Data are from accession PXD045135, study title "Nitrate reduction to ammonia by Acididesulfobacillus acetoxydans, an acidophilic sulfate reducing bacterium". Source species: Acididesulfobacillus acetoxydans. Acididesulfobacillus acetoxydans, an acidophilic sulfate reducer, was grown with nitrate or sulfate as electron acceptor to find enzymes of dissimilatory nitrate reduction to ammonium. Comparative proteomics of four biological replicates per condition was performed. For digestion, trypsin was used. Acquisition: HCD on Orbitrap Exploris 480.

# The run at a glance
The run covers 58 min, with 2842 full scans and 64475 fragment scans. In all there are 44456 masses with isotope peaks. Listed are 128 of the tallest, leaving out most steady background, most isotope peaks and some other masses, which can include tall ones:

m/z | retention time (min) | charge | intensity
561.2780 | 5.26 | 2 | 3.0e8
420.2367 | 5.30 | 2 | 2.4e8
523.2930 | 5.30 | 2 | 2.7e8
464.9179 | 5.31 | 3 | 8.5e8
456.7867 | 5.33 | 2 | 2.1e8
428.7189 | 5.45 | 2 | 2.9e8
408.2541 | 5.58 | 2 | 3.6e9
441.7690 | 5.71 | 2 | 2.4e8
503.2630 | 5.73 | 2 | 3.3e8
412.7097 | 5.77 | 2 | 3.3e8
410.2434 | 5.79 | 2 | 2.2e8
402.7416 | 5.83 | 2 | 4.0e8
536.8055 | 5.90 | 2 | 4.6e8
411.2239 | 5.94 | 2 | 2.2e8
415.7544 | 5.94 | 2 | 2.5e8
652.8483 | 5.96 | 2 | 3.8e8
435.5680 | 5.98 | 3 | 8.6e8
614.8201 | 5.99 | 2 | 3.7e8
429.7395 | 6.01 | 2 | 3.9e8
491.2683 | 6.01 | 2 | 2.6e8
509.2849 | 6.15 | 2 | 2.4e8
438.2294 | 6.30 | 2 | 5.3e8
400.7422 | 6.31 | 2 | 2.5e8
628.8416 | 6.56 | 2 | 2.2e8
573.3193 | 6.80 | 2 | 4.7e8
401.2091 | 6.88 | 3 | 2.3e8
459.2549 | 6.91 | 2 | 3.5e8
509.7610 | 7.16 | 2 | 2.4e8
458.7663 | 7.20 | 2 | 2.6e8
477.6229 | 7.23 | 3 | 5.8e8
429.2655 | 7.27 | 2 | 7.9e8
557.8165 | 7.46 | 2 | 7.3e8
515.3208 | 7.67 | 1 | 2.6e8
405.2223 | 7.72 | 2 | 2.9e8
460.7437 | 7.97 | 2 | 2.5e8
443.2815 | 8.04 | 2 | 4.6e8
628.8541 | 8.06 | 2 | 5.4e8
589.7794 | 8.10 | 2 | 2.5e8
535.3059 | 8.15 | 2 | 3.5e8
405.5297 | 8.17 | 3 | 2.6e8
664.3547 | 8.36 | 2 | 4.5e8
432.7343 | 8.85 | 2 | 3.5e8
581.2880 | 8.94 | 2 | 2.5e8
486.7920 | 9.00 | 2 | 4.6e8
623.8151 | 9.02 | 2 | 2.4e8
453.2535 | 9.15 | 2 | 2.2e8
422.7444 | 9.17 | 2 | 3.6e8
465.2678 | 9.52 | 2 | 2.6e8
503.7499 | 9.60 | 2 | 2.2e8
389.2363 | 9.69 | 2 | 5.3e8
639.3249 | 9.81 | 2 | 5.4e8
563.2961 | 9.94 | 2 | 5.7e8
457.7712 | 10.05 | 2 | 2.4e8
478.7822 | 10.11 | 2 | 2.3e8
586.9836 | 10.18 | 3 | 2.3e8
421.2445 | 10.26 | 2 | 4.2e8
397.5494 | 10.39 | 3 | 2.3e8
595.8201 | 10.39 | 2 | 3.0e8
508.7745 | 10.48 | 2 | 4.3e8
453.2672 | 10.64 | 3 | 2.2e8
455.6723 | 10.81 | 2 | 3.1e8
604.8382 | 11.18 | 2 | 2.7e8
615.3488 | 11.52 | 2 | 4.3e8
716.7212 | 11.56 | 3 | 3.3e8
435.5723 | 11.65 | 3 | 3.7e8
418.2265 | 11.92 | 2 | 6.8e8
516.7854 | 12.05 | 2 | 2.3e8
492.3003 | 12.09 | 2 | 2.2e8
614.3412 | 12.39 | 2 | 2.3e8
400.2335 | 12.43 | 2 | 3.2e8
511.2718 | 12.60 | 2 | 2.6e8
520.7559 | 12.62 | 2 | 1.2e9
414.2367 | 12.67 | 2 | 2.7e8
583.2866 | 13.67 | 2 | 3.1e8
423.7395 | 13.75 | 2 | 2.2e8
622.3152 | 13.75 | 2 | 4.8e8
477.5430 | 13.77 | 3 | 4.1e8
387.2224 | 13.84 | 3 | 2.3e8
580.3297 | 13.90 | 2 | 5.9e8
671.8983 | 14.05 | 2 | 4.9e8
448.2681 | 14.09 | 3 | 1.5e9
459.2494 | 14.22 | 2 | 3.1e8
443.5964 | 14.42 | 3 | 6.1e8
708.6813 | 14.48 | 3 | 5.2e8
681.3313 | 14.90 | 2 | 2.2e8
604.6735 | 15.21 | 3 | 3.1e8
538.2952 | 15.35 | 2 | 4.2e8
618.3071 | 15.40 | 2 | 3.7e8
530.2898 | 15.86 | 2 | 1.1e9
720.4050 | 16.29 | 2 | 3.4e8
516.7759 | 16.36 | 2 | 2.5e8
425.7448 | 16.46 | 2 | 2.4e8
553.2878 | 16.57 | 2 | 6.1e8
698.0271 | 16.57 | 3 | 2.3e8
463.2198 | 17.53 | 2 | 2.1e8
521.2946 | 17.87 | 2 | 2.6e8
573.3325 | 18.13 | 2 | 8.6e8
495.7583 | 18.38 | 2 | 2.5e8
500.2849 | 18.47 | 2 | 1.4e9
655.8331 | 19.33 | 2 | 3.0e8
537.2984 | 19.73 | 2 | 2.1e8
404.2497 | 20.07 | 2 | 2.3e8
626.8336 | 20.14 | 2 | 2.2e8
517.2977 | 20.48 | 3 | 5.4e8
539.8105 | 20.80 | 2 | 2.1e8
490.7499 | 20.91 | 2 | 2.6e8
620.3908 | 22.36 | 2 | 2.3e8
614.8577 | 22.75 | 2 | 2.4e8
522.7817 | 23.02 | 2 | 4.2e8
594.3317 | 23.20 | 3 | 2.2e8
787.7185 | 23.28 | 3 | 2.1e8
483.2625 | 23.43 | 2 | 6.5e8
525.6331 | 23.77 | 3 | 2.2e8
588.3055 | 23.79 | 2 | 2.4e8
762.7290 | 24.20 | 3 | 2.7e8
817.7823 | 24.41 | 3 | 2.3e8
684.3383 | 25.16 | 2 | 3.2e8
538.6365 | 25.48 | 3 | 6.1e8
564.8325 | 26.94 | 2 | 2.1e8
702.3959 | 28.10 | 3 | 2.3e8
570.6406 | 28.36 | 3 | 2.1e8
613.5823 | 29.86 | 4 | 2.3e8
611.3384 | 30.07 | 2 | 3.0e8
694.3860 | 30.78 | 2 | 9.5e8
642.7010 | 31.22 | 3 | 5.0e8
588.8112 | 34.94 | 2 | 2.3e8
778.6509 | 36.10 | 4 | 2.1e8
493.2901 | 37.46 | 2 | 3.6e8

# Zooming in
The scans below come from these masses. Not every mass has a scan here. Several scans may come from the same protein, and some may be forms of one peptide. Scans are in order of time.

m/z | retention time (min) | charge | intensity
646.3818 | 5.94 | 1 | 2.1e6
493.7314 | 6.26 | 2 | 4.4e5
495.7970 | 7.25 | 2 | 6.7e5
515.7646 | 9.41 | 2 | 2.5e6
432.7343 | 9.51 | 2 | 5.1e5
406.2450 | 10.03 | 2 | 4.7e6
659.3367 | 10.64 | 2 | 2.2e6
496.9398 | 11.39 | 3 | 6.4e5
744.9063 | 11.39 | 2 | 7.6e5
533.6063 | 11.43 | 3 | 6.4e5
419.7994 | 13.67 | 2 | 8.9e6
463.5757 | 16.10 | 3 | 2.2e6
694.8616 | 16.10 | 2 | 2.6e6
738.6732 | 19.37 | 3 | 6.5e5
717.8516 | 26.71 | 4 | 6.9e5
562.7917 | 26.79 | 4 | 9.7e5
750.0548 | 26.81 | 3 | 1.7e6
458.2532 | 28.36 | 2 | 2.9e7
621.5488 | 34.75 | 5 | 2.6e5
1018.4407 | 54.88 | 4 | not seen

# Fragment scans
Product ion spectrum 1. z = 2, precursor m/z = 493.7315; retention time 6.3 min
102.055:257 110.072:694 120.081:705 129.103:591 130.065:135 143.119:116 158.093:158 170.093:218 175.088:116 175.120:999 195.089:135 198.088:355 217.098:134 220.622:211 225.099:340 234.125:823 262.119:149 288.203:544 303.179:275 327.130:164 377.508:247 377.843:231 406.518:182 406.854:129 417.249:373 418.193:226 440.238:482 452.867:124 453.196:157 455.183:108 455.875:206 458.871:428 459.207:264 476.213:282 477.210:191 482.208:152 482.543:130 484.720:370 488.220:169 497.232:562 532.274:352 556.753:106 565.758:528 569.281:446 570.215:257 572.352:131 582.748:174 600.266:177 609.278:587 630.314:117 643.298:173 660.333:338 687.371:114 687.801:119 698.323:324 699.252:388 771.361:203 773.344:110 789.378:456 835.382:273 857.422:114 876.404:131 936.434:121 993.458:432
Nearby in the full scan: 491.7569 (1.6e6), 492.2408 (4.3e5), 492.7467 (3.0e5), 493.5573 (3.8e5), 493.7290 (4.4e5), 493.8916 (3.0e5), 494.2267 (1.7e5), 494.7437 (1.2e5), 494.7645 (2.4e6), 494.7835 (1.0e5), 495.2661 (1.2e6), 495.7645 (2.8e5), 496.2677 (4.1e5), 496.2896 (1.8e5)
Annotation: 175.12 y1; 288.20 y2; 417.25 y3; 532.27 y4; 660.33 y5; 789.38 y6; 198.09 b2; 327.13 b3; 570.22 b5; 699.25 b6; 158.09 y1-NH3; 643.30 y5-NH3; 771.36 y6-H2O; 170.09 a2; 484.72 parent-H2O++; 102.06 imm(E)
First choice: QS[Dehydrated]EQDEIR
Assignment confidence: 65%
Not ruled out: QSE[Dehydrated]QDEIR (confidence 10%)
Same sequence; the site is what is uncertain.
Source protein: HTH domain of SpoOJ/ParA/ParB/RepB protein (DEACI_0271, A0A8S0Y1M2), if the peptide is right

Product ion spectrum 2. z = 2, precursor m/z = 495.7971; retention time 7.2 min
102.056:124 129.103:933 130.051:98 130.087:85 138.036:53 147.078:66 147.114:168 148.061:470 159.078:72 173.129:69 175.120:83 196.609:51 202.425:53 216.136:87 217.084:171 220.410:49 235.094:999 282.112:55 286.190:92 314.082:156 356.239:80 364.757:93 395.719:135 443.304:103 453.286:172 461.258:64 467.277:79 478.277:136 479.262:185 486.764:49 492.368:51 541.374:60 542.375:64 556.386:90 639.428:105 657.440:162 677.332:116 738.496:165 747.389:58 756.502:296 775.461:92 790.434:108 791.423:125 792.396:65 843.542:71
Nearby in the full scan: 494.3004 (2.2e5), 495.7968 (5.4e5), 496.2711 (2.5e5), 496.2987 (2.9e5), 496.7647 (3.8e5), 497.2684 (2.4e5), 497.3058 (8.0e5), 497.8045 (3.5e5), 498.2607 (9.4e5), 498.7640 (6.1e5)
Annotation: 148.06 y1; 235.09 y2; 775.46 y7; 216.14 b2; 443.30 b4; 556.39 b5; 657.44 b6; 756.50 b7; 843.54 b8; 130.05 y1-H2O; 217.08 y2-H2O; 639.43 b6-H2O; 738.50 b7-H2O; 102.06 imm(E)
First choice: SKKVLTVSE
Assignment confidence: 99%
Not ruled out: none
Source protein: Large ribosomal subunit protein bL32 (rpmF, A0A8S0VY83)

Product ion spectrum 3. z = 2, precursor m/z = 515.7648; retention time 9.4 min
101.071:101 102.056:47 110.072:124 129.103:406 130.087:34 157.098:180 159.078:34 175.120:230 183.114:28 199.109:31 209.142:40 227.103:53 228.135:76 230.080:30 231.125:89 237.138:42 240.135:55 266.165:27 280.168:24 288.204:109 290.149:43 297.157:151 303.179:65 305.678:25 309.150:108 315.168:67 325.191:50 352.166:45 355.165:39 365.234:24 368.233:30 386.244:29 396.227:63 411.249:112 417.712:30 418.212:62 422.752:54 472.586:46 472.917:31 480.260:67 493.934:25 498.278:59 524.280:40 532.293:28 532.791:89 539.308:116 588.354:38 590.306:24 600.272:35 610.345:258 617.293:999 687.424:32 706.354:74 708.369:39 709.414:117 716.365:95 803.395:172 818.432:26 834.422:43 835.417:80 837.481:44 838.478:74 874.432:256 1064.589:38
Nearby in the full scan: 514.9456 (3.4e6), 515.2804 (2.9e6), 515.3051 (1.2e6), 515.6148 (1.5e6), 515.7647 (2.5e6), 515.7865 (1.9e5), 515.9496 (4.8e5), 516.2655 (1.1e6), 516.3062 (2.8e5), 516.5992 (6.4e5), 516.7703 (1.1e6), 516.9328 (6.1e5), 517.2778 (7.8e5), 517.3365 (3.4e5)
Annotation: 175.12 y1; 290.15 y2; 617.29 y5; 309.15 y5++; 716.37 y6; 803.40 y7; 874.43 y8; 157.10 b2; 228.14 b3; 315.17 b4; 600.27 y5-NH3; 297.16 b4-H2O; 396.23 b5-H2O; 129.10 a2; 159.08 AS internal; 199.11 PT internal; 102.06 imm(E)
First choice: GVASVPTEDR
Assignment confidence: 99%
Not ruled out: none
Source protein: 4-hydroxybutyryl-CoA dehydratase/vinylacetyl-CoA-Delta-isomerase (DEACI_0207, A0A8S0WVH0)
Apparently also in the isolation window: KHVDPEQVAQHVR (3+), giving 266.17 b2; 365.23 b3; 411.25 y3; 480.26 b4; 539.31 y4; 610.35 y5; 706.35 b6; 709.41 y6

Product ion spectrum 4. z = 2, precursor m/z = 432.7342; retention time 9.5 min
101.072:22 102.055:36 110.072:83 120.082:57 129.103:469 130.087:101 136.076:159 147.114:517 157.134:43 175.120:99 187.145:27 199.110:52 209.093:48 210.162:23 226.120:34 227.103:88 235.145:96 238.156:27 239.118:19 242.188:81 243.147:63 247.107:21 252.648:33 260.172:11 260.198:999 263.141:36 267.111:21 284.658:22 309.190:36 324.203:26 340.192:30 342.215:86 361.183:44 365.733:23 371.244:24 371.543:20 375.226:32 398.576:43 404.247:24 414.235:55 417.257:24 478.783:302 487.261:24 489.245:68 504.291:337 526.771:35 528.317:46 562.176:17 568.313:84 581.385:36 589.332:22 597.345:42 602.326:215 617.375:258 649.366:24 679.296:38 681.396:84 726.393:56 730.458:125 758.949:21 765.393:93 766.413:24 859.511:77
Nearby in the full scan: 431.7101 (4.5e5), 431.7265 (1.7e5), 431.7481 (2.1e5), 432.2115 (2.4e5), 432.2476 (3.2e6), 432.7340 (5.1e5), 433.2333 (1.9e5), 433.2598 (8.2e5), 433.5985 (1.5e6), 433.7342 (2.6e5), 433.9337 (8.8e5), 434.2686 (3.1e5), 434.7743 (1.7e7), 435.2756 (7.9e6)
Annotation: 175.12 y1; 361.18 y3; 489.25 y4; 602.33 y5; 765.39 y6; 263.14 b2; 487.26 b4-NH3; 235.15 a2; 101.07 imm(Q); 102.06 imm(E); 136.08 imm(Y)
First choice: VYLQGER
Assignment confidence: 99%
Not ruled out: none
Source protein: 4-hydroxybutyryl-CoA dehydratase/vinylacetyl-CoA-Delta-isomerase (DEACI_0207, A0A8S0WVH0)
Apparently also in the isolation window: NKVPEILSNKR (3+), giving 243.15 b2; 342.22 b3; 417.26 y3; 504.29 y4; 568.31 b5; 617.38 y5; 681.40 b6; 730.46 y6

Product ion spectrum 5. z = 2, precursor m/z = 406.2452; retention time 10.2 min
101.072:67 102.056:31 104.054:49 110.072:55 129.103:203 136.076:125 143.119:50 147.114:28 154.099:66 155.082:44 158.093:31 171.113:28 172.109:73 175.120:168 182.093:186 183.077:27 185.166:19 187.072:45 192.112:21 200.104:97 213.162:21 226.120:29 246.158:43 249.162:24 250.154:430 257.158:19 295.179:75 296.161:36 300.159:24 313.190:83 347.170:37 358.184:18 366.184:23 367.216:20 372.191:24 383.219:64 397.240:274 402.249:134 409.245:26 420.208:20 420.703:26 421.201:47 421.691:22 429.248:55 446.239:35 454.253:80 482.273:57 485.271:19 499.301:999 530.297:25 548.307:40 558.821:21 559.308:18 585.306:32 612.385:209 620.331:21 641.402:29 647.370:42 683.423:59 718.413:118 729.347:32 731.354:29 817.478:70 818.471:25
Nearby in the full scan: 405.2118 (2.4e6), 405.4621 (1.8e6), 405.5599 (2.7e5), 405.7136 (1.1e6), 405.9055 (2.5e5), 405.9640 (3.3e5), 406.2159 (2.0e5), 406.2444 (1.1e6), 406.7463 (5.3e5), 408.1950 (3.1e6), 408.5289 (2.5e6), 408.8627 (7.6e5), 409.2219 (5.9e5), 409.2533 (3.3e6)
Annotation: 175.12 y1; 402.25 y4; 499.30 y5; 250.15 y5++; 612.39 y6; 683.42 y7; 200.10 b2; 313.19 b3; 158.09 y1-NH3; 482.27 y5-NH3; 182.09 b2-H2O; 183.08 b2-NH3; 295.18 b3-H2O; 296.16 b3-NH3; 101.07 a1; 172.11 a2; 397.24 parent-H2O++; 143.12 AV-CO internal; 155.08 PG internal; 171.11 AV internal; 226.12 PGA internal
First choice: QALPGAVR
Assignment confidence: 99%
Not ruled out: none
Source protein: PUA domain protein (DEACI_1932, A0A8S0W341)
Apparently also in the isolation window: VGEIVAVKEGSK (3+), giving 147.11 y1; 420.21 y4; 548.31 y5; 718.41 y7; 817.48 y8

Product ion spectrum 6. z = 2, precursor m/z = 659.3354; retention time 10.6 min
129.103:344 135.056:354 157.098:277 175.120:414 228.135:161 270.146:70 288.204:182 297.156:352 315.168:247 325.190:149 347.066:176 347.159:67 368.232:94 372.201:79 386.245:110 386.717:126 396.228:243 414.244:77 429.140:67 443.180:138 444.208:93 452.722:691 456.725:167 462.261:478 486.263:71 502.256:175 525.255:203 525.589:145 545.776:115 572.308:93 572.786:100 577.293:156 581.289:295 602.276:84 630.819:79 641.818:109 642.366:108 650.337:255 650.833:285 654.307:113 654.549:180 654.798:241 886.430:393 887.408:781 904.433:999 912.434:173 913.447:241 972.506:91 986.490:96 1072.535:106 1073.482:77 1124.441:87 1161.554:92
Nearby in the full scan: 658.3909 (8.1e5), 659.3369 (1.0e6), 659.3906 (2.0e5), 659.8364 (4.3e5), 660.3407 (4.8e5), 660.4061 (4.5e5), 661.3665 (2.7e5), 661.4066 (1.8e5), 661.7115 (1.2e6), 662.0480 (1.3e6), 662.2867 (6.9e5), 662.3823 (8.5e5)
Compared with scan 3, this peptide measures about 287.14 Da heavier. Shared peaks include scan 3's b2, b3, b4 and y1. Moved by the same mass, divided by the ion's charge: scan 3's y2 to 577.29 (y4 here), y5 to 904.43 (y7 here), y5++ to 452.72 (y7++ here).
Annotation: 175.12 y1; 462.26 y3; 577.29 y4; 904.43 y7; 452.72 y7++; 502.26 y8++; 545.78 y9++; 581.29 y10++; 630.82 y11++; 157.10 b2; 228.14 b3; 315.17 b4; 414.24 b5; 886.43 y7-H2O; 887.41 y7-NH3; 444.21 y7-NH3++; 986.49 y8-NH3; 1072.54 y9-H2O; 572.79 y10-NH3++; 297.16 b4-H2O; 396.23 b5-H2O; 129.10 a2; 386.25 a5; 650.34 parent-H2O++; 443.18 PTED internal; 650.83 parent-H2O++ iso1
First choice: GVASVPTEDRMR
Assignment confidence: 99%
Not ruled out: none
Source protein: 4-hydroxybutyryl-CoA dehydratase/vinylacetyl-CoA-Delta-isomerase (DEACI_0207, A0A8S0WVH0)

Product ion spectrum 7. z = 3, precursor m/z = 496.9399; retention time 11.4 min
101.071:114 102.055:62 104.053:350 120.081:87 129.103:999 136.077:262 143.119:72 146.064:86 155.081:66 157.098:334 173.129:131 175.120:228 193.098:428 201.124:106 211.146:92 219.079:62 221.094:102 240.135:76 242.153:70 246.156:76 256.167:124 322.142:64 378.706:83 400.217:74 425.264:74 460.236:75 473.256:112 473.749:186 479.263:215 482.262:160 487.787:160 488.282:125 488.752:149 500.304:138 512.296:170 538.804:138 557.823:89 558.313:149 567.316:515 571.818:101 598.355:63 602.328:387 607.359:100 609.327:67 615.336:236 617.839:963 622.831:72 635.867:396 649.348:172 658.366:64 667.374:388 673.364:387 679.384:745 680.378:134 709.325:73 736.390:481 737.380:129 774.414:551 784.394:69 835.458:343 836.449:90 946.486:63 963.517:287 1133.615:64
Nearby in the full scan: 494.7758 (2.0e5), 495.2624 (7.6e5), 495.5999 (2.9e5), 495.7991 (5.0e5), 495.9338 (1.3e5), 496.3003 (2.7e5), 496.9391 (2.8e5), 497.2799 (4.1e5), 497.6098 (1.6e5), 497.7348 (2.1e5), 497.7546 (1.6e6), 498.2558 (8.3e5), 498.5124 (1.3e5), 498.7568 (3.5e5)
Annotation: 500.30 y8++; 557.82 y9++; 607.36 y10++; 635.87 y11++; 679.38 y12++; 219.08 b2; 129.10 y1-H2O; 598.36 y10-H2O++; 101.07 imm(Q); 102.06 imm(E); 104.05 imm(M)
First choice: MSGVDLQGREIRK
Assignment confidence: 90%
Not ruled out: none
Source protein: Potassium-transporting ATPase ATP-binding subunit (kdpB, A0A8S0WQ34)
Apparently also in the isolation window: GVVTGIQVSHSHIR (3+), giving 157.10 b2; 175.12 y1; 256.17 b3; 425.26 y3; 512.30 y4; 736.39 y6; 835.46 y7; 963.52 y8; 1133.62 y10

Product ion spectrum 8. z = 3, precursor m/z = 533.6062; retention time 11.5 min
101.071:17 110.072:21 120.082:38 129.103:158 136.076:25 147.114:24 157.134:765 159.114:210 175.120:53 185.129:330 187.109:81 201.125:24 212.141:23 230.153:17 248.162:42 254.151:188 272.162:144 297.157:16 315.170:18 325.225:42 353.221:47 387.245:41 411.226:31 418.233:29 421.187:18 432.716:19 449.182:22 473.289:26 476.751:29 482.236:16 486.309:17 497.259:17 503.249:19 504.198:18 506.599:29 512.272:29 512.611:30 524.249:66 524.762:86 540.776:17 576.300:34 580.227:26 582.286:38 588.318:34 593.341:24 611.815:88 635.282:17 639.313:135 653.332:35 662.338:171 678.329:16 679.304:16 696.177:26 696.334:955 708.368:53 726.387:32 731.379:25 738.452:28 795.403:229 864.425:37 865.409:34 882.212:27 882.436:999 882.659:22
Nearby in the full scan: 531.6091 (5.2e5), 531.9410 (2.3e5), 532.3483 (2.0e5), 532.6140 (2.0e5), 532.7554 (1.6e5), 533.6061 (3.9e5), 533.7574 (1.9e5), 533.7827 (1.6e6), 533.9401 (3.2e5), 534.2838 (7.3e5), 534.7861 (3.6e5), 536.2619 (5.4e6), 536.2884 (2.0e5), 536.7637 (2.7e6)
Annotation: 175.12 y1; 476.75 y7++; 540.78 y8++; 576.30 y9++; 611.82 y10++; 662.34 y11++; 726.39 y12++; 653.33 y11-H2O++; 212.14 b2-CH4SO; 512.27 parent-CH4SO+++; 101.07 imm(Q); 136.08 imm(Y); 512.61 parent-CH4SO+++ iso1
First choice: M[Oxidation]KTAAQYEESLRR
Assignment confidence: 90%
Not ruled out: none
Source protein: 4-hydroxybutyryl-CoA dehydratase/vinylacetyl-CoA-Delta-isomerase (DEACI_0207, A0A8S0WVH0)
Apparently also in the isolation window: AISVGGGNYTK (2+), giving 147.11 y1; 185.13 b2; 248.16 y2; 272.16 b3; 411.23 y3; 582.29 y5; 639.31 y6; 696.33 y7; 795.40 y8; 882.44 y9

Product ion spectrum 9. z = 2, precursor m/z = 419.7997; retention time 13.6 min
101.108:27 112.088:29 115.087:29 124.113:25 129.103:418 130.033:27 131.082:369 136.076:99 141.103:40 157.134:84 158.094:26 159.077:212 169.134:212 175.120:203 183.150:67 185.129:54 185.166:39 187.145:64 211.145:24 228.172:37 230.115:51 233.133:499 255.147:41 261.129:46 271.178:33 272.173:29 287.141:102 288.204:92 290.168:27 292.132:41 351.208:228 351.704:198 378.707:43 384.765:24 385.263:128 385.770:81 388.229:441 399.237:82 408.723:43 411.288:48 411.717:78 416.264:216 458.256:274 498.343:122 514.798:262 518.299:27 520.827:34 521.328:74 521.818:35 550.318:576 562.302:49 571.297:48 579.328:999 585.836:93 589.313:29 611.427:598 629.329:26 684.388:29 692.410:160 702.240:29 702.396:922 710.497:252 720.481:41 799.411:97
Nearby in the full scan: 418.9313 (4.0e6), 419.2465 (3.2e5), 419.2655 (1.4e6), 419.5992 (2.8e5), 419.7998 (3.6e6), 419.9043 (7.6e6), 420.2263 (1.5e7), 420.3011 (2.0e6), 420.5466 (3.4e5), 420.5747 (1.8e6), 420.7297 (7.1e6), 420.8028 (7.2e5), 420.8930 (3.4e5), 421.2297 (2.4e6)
Annotation: 175.12 y1; 272.17 y2; 498.34 y4; 611.43 y5; 710.50 y6; 228.17 b2; 158.09 y1-NH3; 255.15 y2-NH3; 211.15 b2-NH3; 101.11 a1; 411.29 parent-NH3++; 112.09 imm(R-NH3)
First choice: KVLILPR
Assignment confidence: 50%
Not ruled out: KVILLPR (confidence 50%)
These differ only by I and L, which have the same mass.
Source protein: 3-dehydroquinate synthase (aroB, A0A8S0W3E5)

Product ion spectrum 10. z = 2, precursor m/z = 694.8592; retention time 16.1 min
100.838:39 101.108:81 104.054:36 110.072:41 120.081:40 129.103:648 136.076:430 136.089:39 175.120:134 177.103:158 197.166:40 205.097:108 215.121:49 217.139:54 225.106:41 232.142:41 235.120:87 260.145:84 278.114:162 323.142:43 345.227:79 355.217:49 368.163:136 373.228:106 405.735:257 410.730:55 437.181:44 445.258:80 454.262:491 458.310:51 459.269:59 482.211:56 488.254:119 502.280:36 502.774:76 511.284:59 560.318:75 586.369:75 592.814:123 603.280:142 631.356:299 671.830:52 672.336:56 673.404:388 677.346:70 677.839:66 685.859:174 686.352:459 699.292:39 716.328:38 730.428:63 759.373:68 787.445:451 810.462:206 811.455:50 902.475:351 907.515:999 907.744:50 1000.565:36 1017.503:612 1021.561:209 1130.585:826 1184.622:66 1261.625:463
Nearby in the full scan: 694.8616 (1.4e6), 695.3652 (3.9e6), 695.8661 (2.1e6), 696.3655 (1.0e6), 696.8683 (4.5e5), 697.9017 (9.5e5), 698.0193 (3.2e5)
Annotation: 175.12 y1; 345.23 y3; 458.31 y4; 586.37 y5; 673.40 y6; 810.46 y7; 405.74 y7++; 907.52 y8; 454.26 y8++; 1021.56 y9; 511.28 y9++; 1184.62 y10; 592.81 y10++; 205.10 b2; 368.16 b3; 482.21 b4; 445.26 y8-H2O++; 502.28 y9-H2O++; 502.77 y9-NH3++; 699.29 b6-NH3; 177.10 a2; 685.86 parent-H2O++; 686.35 parent-NH3++; 235.12 PH internal; 278.11 YN internal; 110.07 imm(H); 120.08 imm(F); 136.08 imm(Y)
First choice: GFYNPHSQIAVR
Assignment confidence: 99%
Not ruled out: none
Source protein: PUA domain protein (DEACI_1932, A0A8S0W341)
Apparently also in the isolation window: KMIDDGVATNLGR (2+), giving 232.14 y2; 260.15 b2; 373.23 b3; 459.27 y4; 488.25 b4; 560.32 y5; 603.28 b5; 631.36 y6; 730.43 y7; 759.37 b7; 787.45 y8; 902.48 y9; 1017.50 y10; 1130.59 y11; 1261.63 y12

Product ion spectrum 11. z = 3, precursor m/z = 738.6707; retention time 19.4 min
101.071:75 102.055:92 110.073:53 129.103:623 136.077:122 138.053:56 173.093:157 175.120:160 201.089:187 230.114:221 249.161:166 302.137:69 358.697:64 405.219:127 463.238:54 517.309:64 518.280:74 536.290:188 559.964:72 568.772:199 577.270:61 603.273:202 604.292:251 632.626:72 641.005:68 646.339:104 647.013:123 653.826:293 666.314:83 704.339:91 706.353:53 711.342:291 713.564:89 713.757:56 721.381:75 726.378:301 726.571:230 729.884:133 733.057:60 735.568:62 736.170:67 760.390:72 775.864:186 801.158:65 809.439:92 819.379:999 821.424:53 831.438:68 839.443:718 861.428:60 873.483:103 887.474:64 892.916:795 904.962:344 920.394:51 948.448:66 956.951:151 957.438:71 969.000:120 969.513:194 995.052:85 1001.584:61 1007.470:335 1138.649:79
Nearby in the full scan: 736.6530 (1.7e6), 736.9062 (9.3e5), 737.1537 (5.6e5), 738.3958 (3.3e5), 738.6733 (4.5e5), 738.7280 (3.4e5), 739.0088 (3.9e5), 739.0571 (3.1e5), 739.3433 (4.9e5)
Annotation: 175.12 y1; 809.44 y6; 405.22 y6++; 568.77 y9++; 604.29 y10++; 653.83 y11++; 711.34 y12++; 775.86 y13++; 819.38 y14++; 892.92 y15++; 956.95 y16++; 1007.47 y17++; 201.09 b2; 302.14 b3; 577.27 b5; 173.09 a2; 230.11 TQ internal; 101.07 imm(Q); 102.06 imm(E); 136.08 imm(Y)
First choice: AETQFSEDVAPDDSRVYER
Assignment confidence: 99%
Not ruled out: none
Source protein: HTH domain of SpoOJ/ParA/ParB/RepB protein (DEACI_0271, A0A8S0Y1M2)

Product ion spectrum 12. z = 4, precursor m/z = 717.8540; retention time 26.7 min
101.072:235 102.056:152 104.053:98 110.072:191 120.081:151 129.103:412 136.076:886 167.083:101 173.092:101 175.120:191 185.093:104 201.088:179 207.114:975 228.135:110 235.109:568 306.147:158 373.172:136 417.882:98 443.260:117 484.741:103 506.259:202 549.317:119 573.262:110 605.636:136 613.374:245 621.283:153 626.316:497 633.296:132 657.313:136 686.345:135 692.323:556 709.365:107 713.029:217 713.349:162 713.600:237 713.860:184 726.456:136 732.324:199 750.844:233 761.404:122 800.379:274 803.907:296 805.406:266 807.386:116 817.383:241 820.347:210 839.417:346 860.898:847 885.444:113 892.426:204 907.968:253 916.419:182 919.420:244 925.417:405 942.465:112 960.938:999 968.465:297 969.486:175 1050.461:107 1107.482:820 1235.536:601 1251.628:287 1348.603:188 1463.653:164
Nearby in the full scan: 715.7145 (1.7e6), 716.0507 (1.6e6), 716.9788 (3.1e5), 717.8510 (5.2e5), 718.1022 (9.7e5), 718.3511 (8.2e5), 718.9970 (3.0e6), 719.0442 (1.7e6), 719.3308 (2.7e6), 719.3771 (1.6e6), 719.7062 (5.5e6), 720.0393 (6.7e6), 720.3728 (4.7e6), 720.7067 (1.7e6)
Annotation: 175.12 y1; 506.26 y4; 621.28 y5; 692.32 y6; 805.41 y7; 968.47 y8; 484.74 y8++; 1251.63 y11; 626.32 y11++; 417.88 y11+++; 750.84 b13-H2O++; 800.38 b14-H2O++; 892.43 b16-H2O++; 101.07 a1; 713.35 parent-H2O++++; 713.60 parent-NH3++++; 102.06 imm(E); 110.07 imm(H); 120.08 imm(F); 136.08 imm(Y)
First choice: QSEQDEIRAGFEQVPSVYIADGHHR
Assignment confidence: 90%
Not ruled out: none
Source protein: HTH domain of SpoOJ/ParA/ParB/RepB protein (DEACI_0271, A0A8S0Y1M2)

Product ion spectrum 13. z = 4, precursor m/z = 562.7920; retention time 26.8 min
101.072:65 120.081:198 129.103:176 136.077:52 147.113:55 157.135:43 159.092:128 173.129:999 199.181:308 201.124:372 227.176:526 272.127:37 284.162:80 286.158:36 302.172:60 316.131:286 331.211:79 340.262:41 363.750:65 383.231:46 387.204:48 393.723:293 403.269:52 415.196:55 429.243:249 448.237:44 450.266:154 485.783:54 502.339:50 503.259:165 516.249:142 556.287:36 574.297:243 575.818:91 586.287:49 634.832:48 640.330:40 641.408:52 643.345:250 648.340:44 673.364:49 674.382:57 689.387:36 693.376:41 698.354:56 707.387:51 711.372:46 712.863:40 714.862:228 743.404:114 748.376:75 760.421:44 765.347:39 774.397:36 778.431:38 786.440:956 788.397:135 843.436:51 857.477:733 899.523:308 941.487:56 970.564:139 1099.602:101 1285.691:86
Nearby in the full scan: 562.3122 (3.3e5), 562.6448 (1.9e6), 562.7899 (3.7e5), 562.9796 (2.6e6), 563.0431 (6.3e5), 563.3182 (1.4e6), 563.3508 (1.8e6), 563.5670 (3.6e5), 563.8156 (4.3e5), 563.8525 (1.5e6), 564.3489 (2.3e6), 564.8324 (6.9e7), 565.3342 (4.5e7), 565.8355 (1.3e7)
Annotation: 331.21 y3; 503.26 y5; 574.30 y6; 673.36 y7; 843.44 b8; 575.82 b11++; 714.86 b13++; 788.40 b14++; 556.29 y6-H2O; 648.34 b12-H2O++; 120.08 imm(F); 136.08 imm(Y)
First choice: AVDRSKGEPPLYDFVAGDGVR
Assignment confidence: 90%
Not ruled out: none
Source protein: HTH domain of SpoOJ/ParA/ParB/RepB protein (DEACI_0271, A0A8S0Y1M2)
Apparently also in the isolation window: TVTVWEIPEEVKQK (3+), giving 147.11 y1; 201.12 b2; 302.17 b3; 403.27 y3; 502.34 y4; 760.42 y6; 857.48 y7; 970.56 y8; 1099.60 y9; 1285.69 y10

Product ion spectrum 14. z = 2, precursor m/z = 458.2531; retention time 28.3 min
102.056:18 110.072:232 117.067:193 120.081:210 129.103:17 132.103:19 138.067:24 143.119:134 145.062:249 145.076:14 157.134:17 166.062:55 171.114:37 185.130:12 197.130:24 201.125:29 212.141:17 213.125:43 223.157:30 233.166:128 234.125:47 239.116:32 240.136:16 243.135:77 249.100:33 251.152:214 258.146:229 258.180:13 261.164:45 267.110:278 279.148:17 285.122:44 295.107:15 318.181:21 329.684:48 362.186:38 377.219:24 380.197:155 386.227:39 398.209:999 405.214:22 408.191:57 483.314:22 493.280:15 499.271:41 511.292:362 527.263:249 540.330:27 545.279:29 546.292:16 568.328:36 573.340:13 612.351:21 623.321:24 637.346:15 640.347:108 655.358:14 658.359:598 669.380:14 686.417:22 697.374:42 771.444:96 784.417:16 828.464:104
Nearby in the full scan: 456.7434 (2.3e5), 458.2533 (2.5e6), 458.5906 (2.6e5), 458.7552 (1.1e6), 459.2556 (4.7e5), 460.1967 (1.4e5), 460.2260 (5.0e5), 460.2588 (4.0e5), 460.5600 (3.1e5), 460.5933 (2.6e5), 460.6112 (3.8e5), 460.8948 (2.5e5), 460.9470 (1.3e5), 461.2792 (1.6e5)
Annotation: 132.10 y1; 398.21 y3; 511.29 y4; 658.36 y5; 329.68 y5++; 771.44 y6; 386.23 y6++; 828.46 y7; 145.06 b2; 258.15 b3; 405.21 b4; 655.36 b6; 243.14 y2-H2O; 380.20 y3-H2O; 493.28 y4-H2O; 640.35 y5-H2O; 377.22 y6-H2O++; 240.14 b3-H2O; 637.35 b6-H2O; 117.07 a2; 143.12 GL-CO internal; 171.11 GL internal; 223.16 IH-CO internal; 239.12 HE-CO internal; 249.10 HE-H2O internal; 251.15 IH internal; 267.11 HE internal; 318.18 GLF internal; 527.26 FIHE internal; 102.06 imm(E); 110.07 imm(H); 120.08 imm(F)
First choice: SGLFIHEI
Assignment confidence: 99%
Not ruled out: none
Source protein: HTH domain of SpoOJ/ParA/ParB/RepB protein (DEACI_0271, A0A8S0Y1M2)

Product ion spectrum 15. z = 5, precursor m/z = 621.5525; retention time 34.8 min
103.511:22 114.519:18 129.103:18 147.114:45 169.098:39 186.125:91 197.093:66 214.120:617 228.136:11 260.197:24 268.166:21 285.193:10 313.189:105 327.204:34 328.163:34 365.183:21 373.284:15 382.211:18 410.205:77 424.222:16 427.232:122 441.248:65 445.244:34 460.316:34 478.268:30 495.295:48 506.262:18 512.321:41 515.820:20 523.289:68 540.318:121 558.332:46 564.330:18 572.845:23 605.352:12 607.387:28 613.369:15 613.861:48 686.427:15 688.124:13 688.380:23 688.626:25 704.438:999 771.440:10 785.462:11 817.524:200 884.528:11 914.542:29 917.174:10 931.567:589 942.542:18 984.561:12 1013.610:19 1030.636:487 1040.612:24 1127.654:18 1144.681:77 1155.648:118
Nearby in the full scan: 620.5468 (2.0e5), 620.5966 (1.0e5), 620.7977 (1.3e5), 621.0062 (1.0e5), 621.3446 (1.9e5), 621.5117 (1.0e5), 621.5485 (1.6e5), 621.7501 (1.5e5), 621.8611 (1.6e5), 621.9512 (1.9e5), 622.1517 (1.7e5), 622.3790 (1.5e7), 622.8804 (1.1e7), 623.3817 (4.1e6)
Annotation: 147.11 y1; 260.20 y2; 607.39 y5; 704.44 y6; 917.17 y23+++; 129.10 y1-H2O; 686.43 y6-H2O; 445.24 ALPY internal; 558.33 PLSFL internal
First choice: VAALPYDVFNRQEALAEVRKEPLSFLK
Assignment confidence: 60%
Not ruled out: none
Source protein: HTH domain of SpoOJ/ParA/ParB/RepB protein (DEACI_0271, A0A8S0Y1M2), if the peptide is right
Apparently also in the isolation window: VNVNIPFSLIK (2+), giving 214.12 b2; 313.19 b3; 373.28 y3; 427.23 b4; 460.32 y4; 540.32 b5; 817.52 y7; 931.57 y8; 984.56 b9; 1030.64 y9; 1144.68 y10

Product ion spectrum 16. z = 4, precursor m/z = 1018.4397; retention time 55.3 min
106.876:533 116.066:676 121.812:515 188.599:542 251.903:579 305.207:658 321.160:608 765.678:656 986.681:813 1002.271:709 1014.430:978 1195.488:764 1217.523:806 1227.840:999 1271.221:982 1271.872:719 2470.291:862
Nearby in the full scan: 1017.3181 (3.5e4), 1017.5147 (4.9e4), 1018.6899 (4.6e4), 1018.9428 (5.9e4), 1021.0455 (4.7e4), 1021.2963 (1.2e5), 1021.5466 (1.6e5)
Annotation: no ion series assigned
First choice: unassigned

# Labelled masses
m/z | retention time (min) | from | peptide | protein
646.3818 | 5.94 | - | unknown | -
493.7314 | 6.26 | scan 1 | QS[Dehydrated]EQDEIR (uncertain) | HTH domain of SpoOJ/ParA/ParB/RepB protein (A0A8S0Y1M2), if the peptide is right
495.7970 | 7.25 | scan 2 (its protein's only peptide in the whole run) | SKKVLTVSE | rpmF (rests on one peptide)
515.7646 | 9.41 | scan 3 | GVASVPTEDR | 4-hydroxybutyryl-CoA dehydratase/vinylacetyl-CoA-Delta-isomerase (A0A8S0WVH0)
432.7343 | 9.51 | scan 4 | VYLQGER | 4-hydroxybutyryl-CoA dehydratase/vinylacetyl-CoA-Delta-isomerase (A0A8S0WVH0)
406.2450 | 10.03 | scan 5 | QALPGAVR | PUA domain protein (A0A8S0W341)
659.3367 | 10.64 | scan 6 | GVASVPTEDRMR | 4-hydroxybutyryl-CoA dehydratase/vinylacetyl-CoA-Delta-isomerase (A0A8S0WVH0)
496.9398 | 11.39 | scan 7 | MSGVDLQGREIRK | kdpB
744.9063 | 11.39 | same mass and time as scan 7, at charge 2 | MSGVDLQGREIRK | kdpB
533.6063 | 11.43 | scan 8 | M[Oxidation]KTAAQYEESLRR | 4-hydroxybutyryl-CoA dehydratase/vinylacetyl-CoA-Delta-isomerase (A0A8S0WVH0)
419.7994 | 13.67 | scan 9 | KVLILPR (I or L uncertain) | aroB
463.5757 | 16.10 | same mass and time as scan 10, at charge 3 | GFYNPHSQIAVR | PUA domain protein (A0A8S0W341)
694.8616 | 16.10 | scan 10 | GFYNPHSQIAVR | PUA domain protein (A0A8S0W341)
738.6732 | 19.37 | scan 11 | AETQFSEDVAPDDSRVYER | HTH domain of SpoOJ/ParA/ParB/RepB protein (A0A8S0Y1M2)
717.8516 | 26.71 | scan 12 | QSEQDEIRAGFEQVPSVYIADGHHR | HTH domain of SpoOJ/ParA/ParB/RepB protein (A0A8S0Y1M2)
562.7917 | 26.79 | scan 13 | AVDRSKGEPPLYDFVAGDGVR | HTH domain of SpoOJ/ParA/ParB/RepB protein (A0A8S0Y1M2)
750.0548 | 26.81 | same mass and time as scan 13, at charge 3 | AVDRSKGEPPLYDFVAGDGVR | HTH domain of SpoOJ/ParA/ParB/RepB protein (A0A8S0Y1M2)
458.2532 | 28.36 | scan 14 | SGLFIHEI | HTH domain of SpoOJ/ParA/ParB/RepB protein (A0A8S0Y1M2)
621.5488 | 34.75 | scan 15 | VAALPYDVFNRQEALAEVRKEPLSFLK (uncertain) | HTH domain of SpoOJ/ParA/ParB/RepB protein (A0A8S0Y1M2), if the peptide is right
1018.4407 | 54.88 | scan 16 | unknown | -

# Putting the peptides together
- Scans 3, 4, 6 and 8: 4 peptides of 4-hydroxybutyryl-CoA dehydratase/vinylacetyl-CoA-Delta-isomerase (DEACI_0207, A0A8S0WVH0). These scans cover residues 1-13, 18-24 and 414-425 of its 482 residues.
- Scans 5 and 10: 2 peptides of PUA domain protein (DEACI_1932, A0A8S0W341). These scans cover residues 53-64 and 335-342 of its 425 residues.
- Scans 11, 12, 13 and 14: 4 peptides of HTH domain of SpoOJ/ParA/ParB/RepB protein (DEACI_0271, A0A8S0Y1M2). These scans cover residues 60-78, 170-190, 199-223 and 414-421 of its 421 residues. Scans 1 and 15 may belong here too.